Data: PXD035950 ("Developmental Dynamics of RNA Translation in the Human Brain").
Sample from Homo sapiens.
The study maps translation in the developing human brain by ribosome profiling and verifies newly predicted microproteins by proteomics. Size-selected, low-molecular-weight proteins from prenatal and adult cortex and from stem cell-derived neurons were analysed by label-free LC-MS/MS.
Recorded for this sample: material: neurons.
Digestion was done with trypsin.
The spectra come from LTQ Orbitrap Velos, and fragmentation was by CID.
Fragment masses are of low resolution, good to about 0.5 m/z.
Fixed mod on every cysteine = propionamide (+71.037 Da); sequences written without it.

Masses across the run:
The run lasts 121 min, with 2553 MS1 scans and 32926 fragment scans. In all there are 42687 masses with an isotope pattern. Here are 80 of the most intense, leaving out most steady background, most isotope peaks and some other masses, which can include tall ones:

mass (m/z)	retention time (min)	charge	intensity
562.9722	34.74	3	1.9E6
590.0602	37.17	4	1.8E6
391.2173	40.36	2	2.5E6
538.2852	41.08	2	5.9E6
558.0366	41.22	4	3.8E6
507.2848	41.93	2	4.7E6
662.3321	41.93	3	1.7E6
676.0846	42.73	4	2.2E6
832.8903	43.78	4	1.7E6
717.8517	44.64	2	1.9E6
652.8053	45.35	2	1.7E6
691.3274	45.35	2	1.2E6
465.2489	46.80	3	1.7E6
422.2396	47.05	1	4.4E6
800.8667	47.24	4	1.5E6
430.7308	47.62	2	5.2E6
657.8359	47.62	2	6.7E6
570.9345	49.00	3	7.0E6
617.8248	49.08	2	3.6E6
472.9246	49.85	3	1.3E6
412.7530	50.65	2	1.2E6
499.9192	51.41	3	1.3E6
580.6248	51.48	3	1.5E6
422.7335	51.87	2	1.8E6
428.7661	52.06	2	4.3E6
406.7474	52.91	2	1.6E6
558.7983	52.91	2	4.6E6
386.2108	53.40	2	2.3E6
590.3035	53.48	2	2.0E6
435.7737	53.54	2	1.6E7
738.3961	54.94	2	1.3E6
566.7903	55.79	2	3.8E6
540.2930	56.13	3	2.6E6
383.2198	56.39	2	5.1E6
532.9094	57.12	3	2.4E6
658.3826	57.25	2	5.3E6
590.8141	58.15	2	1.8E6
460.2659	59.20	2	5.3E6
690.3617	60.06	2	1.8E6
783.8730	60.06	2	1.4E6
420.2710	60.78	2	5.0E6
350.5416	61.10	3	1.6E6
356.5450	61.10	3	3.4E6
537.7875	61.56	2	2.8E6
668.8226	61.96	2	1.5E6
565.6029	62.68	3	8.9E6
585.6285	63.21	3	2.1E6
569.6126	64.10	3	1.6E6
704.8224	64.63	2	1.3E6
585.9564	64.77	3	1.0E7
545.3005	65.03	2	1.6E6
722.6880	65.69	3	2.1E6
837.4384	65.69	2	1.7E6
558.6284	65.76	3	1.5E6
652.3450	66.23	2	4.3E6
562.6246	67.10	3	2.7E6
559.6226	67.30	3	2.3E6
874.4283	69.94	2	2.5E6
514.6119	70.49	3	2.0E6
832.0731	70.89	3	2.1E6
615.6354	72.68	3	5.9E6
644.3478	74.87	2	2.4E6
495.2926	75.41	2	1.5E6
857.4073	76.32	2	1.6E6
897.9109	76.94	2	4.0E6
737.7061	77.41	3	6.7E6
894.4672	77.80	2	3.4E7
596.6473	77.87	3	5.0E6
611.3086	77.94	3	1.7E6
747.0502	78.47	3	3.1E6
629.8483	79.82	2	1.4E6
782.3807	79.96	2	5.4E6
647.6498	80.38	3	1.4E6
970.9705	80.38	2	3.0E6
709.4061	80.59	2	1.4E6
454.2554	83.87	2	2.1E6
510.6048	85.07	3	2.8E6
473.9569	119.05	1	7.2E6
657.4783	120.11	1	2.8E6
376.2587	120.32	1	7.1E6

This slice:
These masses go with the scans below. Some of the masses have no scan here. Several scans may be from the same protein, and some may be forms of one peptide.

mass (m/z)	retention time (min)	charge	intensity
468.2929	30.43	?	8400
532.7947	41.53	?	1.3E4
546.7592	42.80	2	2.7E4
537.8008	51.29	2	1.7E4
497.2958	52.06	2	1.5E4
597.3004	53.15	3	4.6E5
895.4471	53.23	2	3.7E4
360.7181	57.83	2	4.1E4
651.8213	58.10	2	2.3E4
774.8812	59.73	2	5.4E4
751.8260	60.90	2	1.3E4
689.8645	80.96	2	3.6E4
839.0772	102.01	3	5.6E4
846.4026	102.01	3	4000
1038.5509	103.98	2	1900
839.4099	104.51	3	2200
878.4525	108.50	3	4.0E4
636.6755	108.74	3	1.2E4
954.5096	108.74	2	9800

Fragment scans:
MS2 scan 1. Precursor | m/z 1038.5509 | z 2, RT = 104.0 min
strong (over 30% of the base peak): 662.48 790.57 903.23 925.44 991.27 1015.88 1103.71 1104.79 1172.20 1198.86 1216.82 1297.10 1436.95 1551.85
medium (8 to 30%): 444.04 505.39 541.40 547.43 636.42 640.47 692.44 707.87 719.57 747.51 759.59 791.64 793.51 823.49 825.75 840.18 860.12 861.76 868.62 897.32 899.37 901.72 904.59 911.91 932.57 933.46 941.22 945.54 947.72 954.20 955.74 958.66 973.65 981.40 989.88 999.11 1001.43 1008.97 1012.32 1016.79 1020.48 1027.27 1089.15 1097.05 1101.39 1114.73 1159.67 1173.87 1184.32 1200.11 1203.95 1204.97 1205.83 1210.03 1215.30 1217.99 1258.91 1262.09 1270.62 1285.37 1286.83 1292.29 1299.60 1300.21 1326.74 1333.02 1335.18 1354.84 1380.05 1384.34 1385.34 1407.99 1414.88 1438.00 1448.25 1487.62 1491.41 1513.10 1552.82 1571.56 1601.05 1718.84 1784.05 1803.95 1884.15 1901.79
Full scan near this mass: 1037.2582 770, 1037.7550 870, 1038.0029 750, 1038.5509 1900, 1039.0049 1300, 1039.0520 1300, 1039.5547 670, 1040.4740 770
Assigned peaks:
ion	m/z
y5	547.43
b6	640.47
y6	662.48
y7	790.57
y7 isotope	791.64
y16^2	897.32
y17^2	925.44
b9-H2O	955.74
b9	973.65
y10	1103.71
y10 isotope	1104.79
b11	1173.87
y11	1216.82
y11 isotope	1217.99
a12	1258.91
b12	1286.83
b13	1414.88
y13	1436.95
y13 isotope	1438.00
y14	1551.85
y14 isotope	1552.82
b18-H2O	1884.15
Proposed sequence: LIGIQDGYLSLLQDSGEVR (confident, 99%)
Source protein: Eukaryotic translation initiation factor 5A-1 (EIF5A, P63241)

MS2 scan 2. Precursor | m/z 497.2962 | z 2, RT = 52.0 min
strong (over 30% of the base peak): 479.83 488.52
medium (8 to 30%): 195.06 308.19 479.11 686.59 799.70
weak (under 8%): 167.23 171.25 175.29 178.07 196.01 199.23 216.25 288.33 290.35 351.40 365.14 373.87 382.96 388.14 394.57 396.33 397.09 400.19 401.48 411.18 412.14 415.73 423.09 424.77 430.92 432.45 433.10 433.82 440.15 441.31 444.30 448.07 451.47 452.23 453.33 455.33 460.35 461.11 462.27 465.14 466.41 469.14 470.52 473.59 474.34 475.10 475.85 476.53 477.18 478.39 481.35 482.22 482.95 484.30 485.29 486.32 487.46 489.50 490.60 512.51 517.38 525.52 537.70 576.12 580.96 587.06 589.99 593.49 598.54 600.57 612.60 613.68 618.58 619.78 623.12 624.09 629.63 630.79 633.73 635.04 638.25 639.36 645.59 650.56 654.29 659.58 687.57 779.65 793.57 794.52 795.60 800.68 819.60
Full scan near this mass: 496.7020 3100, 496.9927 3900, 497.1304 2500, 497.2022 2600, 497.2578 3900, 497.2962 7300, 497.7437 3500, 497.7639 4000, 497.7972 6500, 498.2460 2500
Assigned peaks:
ion	m/z
y1	175.29
b2	195.06
b3-H2O	290.35
b3	308.19
y3	401.48
parent-H2O^2	488.52
y6	686.59
y6 isotope	687.57
y7	799.70
y7 isotope	800.68
Proposed sequence: GHLGEVLIR (confident, 99%)
Source protein: Small nuclear ribonucleoprotein F (SNRPF, P62306)

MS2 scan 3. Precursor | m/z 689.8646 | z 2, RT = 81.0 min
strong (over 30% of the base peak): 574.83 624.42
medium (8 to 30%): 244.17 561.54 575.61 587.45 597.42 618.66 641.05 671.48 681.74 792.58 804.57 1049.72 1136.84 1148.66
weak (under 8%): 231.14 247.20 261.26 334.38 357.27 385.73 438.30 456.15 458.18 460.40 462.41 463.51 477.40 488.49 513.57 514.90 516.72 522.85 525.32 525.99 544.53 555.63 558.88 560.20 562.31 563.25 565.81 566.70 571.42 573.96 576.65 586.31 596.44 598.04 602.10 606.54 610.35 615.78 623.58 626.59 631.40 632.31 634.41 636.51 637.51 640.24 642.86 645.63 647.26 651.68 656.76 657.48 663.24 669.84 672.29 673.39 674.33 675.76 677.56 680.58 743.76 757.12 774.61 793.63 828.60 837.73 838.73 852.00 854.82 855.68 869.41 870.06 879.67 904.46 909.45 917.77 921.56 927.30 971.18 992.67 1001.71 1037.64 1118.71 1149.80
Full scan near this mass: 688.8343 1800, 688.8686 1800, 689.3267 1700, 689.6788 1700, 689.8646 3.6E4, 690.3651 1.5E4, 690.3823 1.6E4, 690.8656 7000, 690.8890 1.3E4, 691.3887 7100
Assigned peaks:
ion	m/z
y2	231.14
b2	247.20
b3	334.38
y5	587.45
b6	636.51
b8	792.58
b8 isotope	793.63
b9-NH3	904.46
b9	921.56
b10	1049.72
b11	1148.66
b11 isotope	1149.80
Proposed sequence: VFSSSQGVEQVVL (confident, 99%)
Source protein: U6 snRNA-associated Sm-like protein LSm8 (LSM8, O95777)

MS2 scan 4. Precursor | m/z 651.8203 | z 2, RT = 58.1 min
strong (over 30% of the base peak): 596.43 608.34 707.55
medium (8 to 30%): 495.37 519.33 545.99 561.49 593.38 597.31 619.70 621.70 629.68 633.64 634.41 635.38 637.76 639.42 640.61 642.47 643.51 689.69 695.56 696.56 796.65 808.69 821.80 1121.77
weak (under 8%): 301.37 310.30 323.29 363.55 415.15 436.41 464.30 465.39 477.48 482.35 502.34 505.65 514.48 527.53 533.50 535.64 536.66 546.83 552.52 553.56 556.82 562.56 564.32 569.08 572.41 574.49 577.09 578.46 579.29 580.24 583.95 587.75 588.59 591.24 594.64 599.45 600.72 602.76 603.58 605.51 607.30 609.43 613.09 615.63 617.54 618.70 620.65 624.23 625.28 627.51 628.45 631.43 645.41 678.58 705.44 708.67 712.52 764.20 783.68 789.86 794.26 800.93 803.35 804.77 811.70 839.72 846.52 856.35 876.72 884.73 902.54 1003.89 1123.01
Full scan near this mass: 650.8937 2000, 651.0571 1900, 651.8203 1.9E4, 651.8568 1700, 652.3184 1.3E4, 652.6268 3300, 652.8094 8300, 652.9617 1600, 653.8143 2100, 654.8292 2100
Assigned peaks:
ion	m/z
y2	310.30
b5-H2O	477.48
y4	482.35
b5	495.37
y5	596.43
y5 isotope	597.31
b6	608.34
b6 isotope	609.43
b7-H2O	689.69
y6	695.56
b7	707.55
b7 isotope	708.67
y7	808.69
b8	821.80
b11	1121.77
Proposed sequence: ATPPQIVNGDQY (confident, 99%)
Source protein: SH3 domain-binding glutamic acid-rich-like protein 3 (SH3BGRL3, Q9H299)

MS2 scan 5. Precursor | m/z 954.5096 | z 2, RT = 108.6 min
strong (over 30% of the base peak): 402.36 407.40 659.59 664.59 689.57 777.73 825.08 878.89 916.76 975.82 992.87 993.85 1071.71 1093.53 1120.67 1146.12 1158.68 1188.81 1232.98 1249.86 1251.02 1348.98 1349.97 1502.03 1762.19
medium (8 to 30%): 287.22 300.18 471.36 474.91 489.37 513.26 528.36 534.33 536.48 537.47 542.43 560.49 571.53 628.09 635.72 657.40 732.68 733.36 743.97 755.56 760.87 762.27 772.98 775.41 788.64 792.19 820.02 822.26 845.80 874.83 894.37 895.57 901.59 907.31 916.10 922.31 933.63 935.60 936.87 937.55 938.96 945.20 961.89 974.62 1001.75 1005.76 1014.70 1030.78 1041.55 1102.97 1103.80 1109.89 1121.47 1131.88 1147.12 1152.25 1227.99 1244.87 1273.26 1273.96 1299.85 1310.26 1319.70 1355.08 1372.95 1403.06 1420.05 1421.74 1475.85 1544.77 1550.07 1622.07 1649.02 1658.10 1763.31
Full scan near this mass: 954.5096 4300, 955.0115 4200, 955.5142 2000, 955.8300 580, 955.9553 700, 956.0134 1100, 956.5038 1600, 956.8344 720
Assigned peaks:
ion	m/z
y3	407.40
y4	536.48
b5	560.49
b6	659.59
y5	664.59
y6	777.73
b7	788.64
y7	878.89
b8	916.76
y8	992.87
y8 isotope	993.85
b9	1030.78
y9	1120.67
y9 isotope	1121.47
b10	1131.88
b11	1244.87
y10	1249.86
y10 isotope	1251.02
y11	1348.98
y11 isotope	1349.97
b12	1372.95
y12	1420.05
b13	1502.03
b14	1649.02
b15	1762.19
b15 isotope	1763.31
Proposed sequence: LFVEAVEQNTLQEFLK (confident, 99%)
Source protein: SH3 domain-binding glutamic acid-rich-like protein 3 (SH3BGRL3, Q9H299)

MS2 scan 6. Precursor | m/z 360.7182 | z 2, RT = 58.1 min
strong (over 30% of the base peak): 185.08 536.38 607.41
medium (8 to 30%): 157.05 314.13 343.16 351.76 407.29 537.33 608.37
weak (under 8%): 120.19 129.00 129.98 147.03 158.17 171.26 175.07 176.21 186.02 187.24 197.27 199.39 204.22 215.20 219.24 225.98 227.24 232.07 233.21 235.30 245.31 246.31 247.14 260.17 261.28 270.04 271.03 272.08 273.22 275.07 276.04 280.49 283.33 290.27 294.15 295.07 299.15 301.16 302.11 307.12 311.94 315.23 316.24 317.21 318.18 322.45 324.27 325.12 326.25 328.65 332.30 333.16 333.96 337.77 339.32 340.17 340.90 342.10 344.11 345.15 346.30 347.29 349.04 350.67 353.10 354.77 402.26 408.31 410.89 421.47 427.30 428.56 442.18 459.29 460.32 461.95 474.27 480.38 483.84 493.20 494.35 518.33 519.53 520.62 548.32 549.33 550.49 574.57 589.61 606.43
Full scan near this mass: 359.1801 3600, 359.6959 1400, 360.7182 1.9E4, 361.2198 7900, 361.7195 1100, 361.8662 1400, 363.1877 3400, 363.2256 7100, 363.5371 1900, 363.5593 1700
Assigned peaks: -
Proposed sequence: no peptide assigned

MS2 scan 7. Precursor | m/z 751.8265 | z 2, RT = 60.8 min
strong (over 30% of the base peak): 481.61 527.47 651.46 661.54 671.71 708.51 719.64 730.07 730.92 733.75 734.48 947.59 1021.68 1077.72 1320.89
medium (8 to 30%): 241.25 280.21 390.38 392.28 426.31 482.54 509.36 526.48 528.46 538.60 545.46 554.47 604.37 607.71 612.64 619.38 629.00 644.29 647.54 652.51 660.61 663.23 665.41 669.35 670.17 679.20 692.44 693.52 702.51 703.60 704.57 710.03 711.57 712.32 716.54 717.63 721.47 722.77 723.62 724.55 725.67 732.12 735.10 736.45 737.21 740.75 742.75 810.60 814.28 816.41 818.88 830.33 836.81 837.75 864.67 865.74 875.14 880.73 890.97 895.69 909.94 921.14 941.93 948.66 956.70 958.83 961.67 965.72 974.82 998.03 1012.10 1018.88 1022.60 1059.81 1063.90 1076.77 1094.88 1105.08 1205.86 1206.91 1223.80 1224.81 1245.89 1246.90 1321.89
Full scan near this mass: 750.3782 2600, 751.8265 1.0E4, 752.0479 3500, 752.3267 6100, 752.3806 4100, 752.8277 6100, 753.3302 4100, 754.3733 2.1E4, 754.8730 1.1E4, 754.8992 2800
Assigned peaks:
ion	m/z
y2	280.21
b3-H2O	426.31
parent-H2O^2	742.75
y6	830.33
Proposed sequence: EQWTKYEEENF (confident, 99%)
Source protein: Cytochrome b-c1 complex subunit 7 (UQCRB, P14927)

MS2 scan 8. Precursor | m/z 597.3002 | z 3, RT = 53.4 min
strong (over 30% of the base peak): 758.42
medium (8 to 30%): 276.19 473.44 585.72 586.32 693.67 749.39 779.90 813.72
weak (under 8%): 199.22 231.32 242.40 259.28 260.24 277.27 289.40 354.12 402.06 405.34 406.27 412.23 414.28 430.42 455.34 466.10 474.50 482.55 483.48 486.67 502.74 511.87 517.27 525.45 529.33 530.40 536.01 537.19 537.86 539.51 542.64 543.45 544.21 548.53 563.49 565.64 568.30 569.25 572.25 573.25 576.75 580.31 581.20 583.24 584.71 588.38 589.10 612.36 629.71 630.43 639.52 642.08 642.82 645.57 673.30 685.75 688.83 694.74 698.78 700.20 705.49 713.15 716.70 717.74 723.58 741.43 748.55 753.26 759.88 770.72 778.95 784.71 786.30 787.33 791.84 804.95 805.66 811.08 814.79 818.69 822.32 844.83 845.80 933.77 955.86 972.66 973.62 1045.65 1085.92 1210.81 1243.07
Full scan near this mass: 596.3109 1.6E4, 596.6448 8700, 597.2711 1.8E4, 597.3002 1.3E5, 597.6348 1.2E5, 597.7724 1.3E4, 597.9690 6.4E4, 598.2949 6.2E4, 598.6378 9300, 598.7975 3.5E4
Assigned peaks:
ion	m/z
b2-NH3	259.28
b2	276.19
y3	289.40
b3	405.34
b3 isotope	406.27
y5	473.44
y5 isotope	474.50
b8^2	537.86
y10^2	543.45
y12^2	693.67
b5	705.49
y7	716.70
y7 isotope	717.74
b14-H2O^2 or y14-NH3^2	813.72
Proposed sequence: FQEYHIQQNEALAAK (confident, 99%)
Source protein: Mitochondrial import inner membrane translocase subunit Tim9 (TIMM9, Q9Y5J7)

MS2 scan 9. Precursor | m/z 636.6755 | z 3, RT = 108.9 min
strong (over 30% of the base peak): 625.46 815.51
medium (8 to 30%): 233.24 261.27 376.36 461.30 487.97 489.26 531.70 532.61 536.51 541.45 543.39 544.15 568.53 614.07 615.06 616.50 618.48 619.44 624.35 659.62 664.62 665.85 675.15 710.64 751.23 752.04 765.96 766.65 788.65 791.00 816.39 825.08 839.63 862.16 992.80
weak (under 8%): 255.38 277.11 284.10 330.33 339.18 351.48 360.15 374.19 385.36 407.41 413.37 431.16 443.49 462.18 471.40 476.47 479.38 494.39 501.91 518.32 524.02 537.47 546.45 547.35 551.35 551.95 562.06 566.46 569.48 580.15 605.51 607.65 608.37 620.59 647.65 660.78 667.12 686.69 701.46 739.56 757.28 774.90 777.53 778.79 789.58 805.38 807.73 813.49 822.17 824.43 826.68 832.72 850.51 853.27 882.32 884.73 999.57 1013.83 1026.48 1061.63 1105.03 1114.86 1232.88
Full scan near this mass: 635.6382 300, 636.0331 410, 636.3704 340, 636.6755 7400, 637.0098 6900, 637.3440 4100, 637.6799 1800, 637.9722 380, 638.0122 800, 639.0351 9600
Same neutral mass as scan 5, at another charge and at about the same time. The peaks in common include scan 5's b6, b7, y3, y4, y5, y6 and y8.
Assigned peaks:
ion	m/z
a2	233.24
b2	261.27
y3	407.41
a4	461.30
y8-H2O^2	487.97
b4	489.26
y4	536.51
b11-H2O^2	614.07
y10-H2O^2	616.50
y10^2	625.46
b6	659.62
b6 isotope	660.78
y5	664.62
y11^2	675.15
y12^2	710.64
y6	777.53
b7	788.65
b7 isotope	789.58
y14-H2O^2	815.51
y8	992.80
Proposed sequence: LFVEAVEQNTLQEFLK (confident, 99%)
Source protein: SH3 domain-binding glutamic acid-rich-like protein 3 (SH3BGRL3, Q9H299)

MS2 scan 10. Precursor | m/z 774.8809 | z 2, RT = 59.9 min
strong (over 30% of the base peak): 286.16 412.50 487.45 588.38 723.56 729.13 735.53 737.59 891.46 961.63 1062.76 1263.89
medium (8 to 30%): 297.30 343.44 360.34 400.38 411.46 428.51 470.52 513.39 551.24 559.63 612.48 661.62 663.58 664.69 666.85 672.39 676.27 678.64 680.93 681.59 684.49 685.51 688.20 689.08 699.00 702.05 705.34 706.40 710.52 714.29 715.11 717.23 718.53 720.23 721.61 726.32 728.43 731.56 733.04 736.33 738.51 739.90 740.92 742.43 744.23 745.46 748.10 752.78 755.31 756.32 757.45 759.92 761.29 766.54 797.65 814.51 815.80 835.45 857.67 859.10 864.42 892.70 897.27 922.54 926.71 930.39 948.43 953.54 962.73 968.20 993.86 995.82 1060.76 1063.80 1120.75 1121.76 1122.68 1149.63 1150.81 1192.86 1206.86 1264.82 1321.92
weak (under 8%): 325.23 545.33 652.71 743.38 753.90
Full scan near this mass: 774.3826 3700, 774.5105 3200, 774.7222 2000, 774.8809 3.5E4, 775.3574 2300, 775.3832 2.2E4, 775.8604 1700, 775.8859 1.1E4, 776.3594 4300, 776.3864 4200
Assigned peaks:
ion	m/z
y3	286.16
y4-H2O	325.23
y4	343.44
y5	400.38
b4-NH3	411.46
b4	428.51
y6	487.45
y7	588.38
y13-H2O^2	652.71
y13^2	661.62
b6	685.51
y8	735.53
b14^2	737.59
b7	814.51
y9	864.42
b8	961.63
b8 isotope	962.73
b9	1062.76
b9 isotope	1063.80
y11	1121.76
y11 isotope	1122.68
b10	1149.63
b10 isotope	1150.81
y12	1192.86
b11	1206.86
b12	1263.89
b12 isotope	1264.82
y13	1321.92
Proposed sequence: LNEAKEEFTSGGPLG (confident, 99%)
Source protein: Platelet-activating factor acetylhydrolase IB subunit beta (PAFAH1B1, P43034)

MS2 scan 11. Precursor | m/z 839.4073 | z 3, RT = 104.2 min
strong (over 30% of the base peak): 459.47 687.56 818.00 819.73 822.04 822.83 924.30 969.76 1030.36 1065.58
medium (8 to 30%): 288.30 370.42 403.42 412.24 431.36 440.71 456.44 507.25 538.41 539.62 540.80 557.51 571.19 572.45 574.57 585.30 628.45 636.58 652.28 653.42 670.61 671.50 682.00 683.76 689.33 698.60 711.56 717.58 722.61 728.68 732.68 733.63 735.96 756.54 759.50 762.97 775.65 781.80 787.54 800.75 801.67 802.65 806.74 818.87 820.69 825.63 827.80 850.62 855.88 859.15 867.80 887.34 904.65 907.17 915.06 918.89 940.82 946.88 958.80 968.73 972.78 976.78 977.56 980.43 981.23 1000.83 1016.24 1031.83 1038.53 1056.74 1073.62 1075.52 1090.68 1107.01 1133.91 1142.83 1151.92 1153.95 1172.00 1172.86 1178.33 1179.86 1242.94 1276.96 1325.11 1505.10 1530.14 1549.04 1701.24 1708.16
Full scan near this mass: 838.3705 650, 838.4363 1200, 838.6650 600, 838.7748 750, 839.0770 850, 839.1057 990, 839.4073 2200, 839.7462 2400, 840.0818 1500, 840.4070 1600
Assigned peaks:
ion	m/z
y2 or b3	288.30
y4	459.47
b6	557.51
y5	572.45
b7	670.61
y6	687.56
b14^2	722.61
y7	800.75
y15-H2O^2	822.04
b17^2	859.15
y17^2	924.30
y9	958.80
b10	969.76
y19^2	1030.36
y20^2	1065.58
y10	1073.62
b23^2	1172.00
Proposed sequence: GDN(deam)VAVIGEIDEETDSALDLGNIR (leaning, 80%) / GDNVAVIGEIDEETDSALDLGNIR at M+1 (doubtful, 5%) / none of these (doubtful, 15%)
Source protein: U6 snRNA-associated Sm-like protein LSm8 (LSM8, O95777)

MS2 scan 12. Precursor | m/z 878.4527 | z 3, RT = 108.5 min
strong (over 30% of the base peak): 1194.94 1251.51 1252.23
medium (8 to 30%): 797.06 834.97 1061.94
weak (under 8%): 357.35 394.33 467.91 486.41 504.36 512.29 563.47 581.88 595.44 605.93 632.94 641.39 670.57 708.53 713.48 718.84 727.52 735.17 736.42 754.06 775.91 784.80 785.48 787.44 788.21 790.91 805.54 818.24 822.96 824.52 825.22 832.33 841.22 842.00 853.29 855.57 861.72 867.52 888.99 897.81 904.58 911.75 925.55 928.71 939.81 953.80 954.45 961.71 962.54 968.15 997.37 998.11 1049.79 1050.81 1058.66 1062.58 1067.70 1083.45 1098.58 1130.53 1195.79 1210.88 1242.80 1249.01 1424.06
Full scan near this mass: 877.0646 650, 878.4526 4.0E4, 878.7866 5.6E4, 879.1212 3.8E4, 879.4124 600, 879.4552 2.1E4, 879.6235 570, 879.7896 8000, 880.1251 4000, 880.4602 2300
Assigned peaks:
ion	m/z
b4	486.41
b21^3	797.06
b15^2	841.22
b16^2	897.81
b17^2	961.71
b18^2	997.37
b19^2	1061.94
b21^2	1194.94
b22^2	1251.51
Proposed sequence: KLEDQLQGGQLEEVILQAEHELN (confident, 99%)
Source protein: NADH dehydrogenase [ubiquinone] 1 alpha subcomplex subunit 5 (NDUFA5, Q16718)

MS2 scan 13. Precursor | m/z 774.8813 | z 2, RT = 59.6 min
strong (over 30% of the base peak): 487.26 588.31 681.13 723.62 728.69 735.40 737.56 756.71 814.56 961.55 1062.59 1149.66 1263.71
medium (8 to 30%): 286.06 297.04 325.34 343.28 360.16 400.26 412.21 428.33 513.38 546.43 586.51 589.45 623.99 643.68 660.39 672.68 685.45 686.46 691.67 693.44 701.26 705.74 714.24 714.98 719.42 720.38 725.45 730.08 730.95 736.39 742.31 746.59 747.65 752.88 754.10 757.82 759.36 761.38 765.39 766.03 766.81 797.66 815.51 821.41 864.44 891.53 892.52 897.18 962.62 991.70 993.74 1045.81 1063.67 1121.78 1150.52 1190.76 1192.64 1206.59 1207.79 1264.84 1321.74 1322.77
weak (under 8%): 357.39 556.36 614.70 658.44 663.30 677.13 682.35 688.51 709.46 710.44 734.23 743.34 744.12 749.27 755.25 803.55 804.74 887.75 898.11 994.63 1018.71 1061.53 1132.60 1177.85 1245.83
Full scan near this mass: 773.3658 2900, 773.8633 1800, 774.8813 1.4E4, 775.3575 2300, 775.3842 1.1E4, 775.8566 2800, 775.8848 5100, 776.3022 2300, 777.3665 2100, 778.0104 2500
The same precursor as scan 10 and at about the same time. Shared peaks include that scan's y4, y5, y6, y7, y8, y9, y12 and y13.
Assigned peaks:
ion	m/z
y4-H2O	325.34
y4	343.28
b3	357.39
y5	400.26
b4	428.33
y6	487.26
b5	556.36
y7	588.31
y7 isotope	589.45
b13^2	681.13
b6	685.45
b6 isotope	686.46
y14-H2O^2	709.46
y8	735.40
y8 isotope	736.39
b14^2	737.56
parent-H2O^2	766.03
b7	814.56
b7 isotope	815.51
y9	864.44
b8	961.55
b8 isotope	962.62
b9	1062.59
b9 isotope	1063.67
b10-NH3	1132.60
b10	1149.66
b10 isotope	1150.52
y12	1192.64
b11	1206.59
b11 isotope	1207.79
b12	1263.71
b12 isotope	1264.84
y13	1321.74
y13 isotope	1322.77
Proposed sequence: LNEAKEEFTSGGPLG (confident, 99%)
Source protein: Platelet-activating factor acetylhydrolase IB subunit beta (PAFAH1B1, P43034)

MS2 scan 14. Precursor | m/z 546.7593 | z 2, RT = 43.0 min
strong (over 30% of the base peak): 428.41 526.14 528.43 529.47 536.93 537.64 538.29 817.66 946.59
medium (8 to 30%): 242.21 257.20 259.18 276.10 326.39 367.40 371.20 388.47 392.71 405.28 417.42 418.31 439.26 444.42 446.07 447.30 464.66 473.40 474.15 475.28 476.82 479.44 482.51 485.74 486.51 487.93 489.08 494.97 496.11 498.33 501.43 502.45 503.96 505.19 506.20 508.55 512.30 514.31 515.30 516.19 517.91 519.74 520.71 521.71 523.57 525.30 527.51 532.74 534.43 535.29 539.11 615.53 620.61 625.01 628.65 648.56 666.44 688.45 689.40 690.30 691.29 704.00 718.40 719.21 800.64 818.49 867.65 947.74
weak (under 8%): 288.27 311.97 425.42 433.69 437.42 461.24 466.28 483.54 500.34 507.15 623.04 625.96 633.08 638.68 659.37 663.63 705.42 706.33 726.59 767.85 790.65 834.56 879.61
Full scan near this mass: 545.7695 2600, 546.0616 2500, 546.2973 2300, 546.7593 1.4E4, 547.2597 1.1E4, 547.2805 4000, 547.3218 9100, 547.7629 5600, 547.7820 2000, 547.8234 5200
Relative to scan 8, this peptide measures about 697.37 Da lighter. Shared peaks include that scan's b2, b3 and b5.
Assigned peaks:
ion	m/z
y2-H2O	257.20
b2-NH3	259.18
b2	276.10
b3	405.28
y4	525.30
parent-H2O^2	537.64
y5	688.45
y5 isotope	689.40
b5	705.42
y6	817.66
b7	946.59
b7 isotope	947.74
Proposed sequence: FQEYHIQQ (confident, 99%)
Source protein: Mitochondrial import inner membrane translocase subunit Tim9 (TIMM9, Q9Y5J7)

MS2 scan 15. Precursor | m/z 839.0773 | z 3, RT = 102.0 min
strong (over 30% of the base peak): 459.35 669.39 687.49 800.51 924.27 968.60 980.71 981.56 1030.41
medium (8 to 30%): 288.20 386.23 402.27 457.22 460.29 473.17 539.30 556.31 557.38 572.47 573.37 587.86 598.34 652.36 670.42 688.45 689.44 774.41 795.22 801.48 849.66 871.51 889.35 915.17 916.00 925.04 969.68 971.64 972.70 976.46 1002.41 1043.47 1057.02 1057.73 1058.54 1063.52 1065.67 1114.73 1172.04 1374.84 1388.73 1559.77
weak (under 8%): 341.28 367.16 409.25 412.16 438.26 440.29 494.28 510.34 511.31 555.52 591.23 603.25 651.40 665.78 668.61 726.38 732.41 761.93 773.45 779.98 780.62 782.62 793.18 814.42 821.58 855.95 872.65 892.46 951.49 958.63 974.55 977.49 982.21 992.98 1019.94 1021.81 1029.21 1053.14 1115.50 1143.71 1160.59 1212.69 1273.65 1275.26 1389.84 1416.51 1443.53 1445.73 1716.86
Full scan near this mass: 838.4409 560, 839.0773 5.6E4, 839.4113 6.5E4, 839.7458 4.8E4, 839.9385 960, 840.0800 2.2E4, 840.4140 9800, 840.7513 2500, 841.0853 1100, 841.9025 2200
Assigned peaks:
ion	m/z
y2	288.20
b4	386.23
y3	402.27
b5-NH3	440.29
b5	457.22
y4	459.35
y4 isotope	460.29
b6-NH3	539.30
b6	556.31
b6 isotope	557.38
y5	572.47
y11^2	587.86
b7-H2O	651.40
y12^2 or b7-NH3	652.36
b7	669.39
y6	687.49
y6 isotope	688.45
b8	726.38
y14^2	774.41
y7	800.51
y7 isotope	801.48
b17-H2O^2	849.66
y8	871.51
y8 isotope	872.65
b18^2 or y17-H2O^2	915.17
y17^2	924.27
b10-NH3	951.49
y9	958.63
b10	968.60
b10 isotope	969.68
y18-H2O^2	971.64
b19^2	972.70
y18^2	980.71
b20^2	1029.21
y19^2	1030.41
b21^2	1057.73
y20^2	1065.67
b22^2	1114.73
y22^2	1172.04
b12	1212.69
Proposed sequence: GDNVAVIGEIDEETDSALDLGNIR (confident, 99%)
Source protein: U6 snRNA-associated Sm-like protein LSm8 (LSM8, O95777)

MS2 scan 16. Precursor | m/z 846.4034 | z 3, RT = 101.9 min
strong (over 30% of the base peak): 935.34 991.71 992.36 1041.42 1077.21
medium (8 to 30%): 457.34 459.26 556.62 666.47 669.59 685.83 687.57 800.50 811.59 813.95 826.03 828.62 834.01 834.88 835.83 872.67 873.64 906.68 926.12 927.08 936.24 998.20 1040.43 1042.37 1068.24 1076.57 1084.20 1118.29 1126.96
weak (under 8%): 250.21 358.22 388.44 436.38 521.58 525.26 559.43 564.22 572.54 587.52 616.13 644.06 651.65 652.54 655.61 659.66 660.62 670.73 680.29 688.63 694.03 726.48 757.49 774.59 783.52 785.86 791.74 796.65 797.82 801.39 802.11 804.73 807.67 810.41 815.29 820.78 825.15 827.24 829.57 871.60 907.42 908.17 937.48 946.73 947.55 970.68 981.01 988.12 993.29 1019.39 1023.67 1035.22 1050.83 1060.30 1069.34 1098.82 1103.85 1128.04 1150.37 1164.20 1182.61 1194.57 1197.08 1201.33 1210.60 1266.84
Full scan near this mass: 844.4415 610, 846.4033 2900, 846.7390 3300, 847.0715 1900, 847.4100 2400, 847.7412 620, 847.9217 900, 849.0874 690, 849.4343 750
Against scan 15, this peptide measures about 21.98 Da heavier. Shared peaks include scan 15's b5, b8, y4, y6, y7 and y8. Moved by the same mass, divided by the ion's charge: that scan's b20^2 to 1040.43, y17^2 to 935.34, y18^2 to 991.71, y19^2 to 1041.42, y20^2 to 1076.57.
Assigned peaks:
ion	m/z
b5	457.34
y4	459.26
y6	687.57
y6 isotope	688.63
b8	726.48
y7	800.50
b16^2	834.01
y8	871.60
y16^2	906.68
b18^2 or y17-H2O^2	926.12
y17^2	935.34
y18^2	991.71
b20^2	1040.43
y19^2	1041.42
y20^2	1076.57
Proposed sequence: GDNVAVIGEIDEETDSALDLGNIR + a sodium ion in place of a proton (+21.982 Da) (site open) (fairly confident, 90%)
Source protein: U6 snRNA-associated Sm-like protein LSm8 (LSM8, O95777)

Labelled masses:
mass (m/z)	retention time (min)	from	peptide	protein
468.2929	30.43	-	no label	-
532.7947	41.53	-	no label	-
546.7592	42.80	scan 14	FQEYHIQQ	TIMM9
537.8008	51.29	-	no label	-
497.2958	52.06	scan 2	GHLGEVLIR	SNRPF
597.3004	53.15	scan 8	FQEYHIQQNEALAAK	TIMM9
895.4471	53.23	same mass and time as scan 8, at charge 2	FQEYHIQQNEALAAK	TIMM9
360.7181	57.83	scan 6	no label	-
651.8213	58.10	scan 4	ATPPQIVNGDQY	SH3BGRL3
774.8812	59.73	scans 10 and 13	LNEAKEEFTSGGPLG	PAFAH1B1
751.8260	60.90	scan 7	EQWTKYEEENF	UQCRB
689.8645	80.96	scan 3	VFSSSQGVEQVVL	LSM8
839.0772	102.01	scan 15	GDNVAVIGEIDEETDSALDLGNIR	LSM8
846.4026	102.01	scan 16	GDNVAVIGEIDEETDSALDLGNIR with a sodium ion in place of a proton (+21.982 Da); the site is not settled	LSM8
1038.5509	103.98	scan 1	LIGIQDGYLSLLQDSGEVR	EIF5A
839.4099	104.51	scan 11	GDN(deam)VAVIGEIDEETDSALDLGNIR (uncertain)	LSM8
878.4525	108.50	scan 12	KLEDQLQGGQLEEVILQAEHELN	NDUFA5
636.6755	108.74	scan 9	LFVEAVEQNTLQEFLK	SH3BGRL3
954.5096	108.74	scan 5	LFVEAVEQNTLQEFLK	SH3BGRL3

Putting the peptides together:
- Scans 3, 11, 15 and 16: 2 peptides of U6 snRNA-associated Sm-like protein LSm8 (LSM8, O95777). These scans cover residues 45-57 and 64-87 of its 96 residues.
- Scans 4, 5 and 9: 2 peptides of SH3 domain-binding glutamic acid-rich-like protein 3 (SH3BGRL3, Q9H299). These scans cover residues 59-70 and 76-91 of its 93 residues.
- Scans 8 and 14: 2 peptides of Mitochondrial import inner membrane translocase subunit Tim9 (TIMM9, Q9Y5J7). These scans cover residues 67-81 of its 89 residues.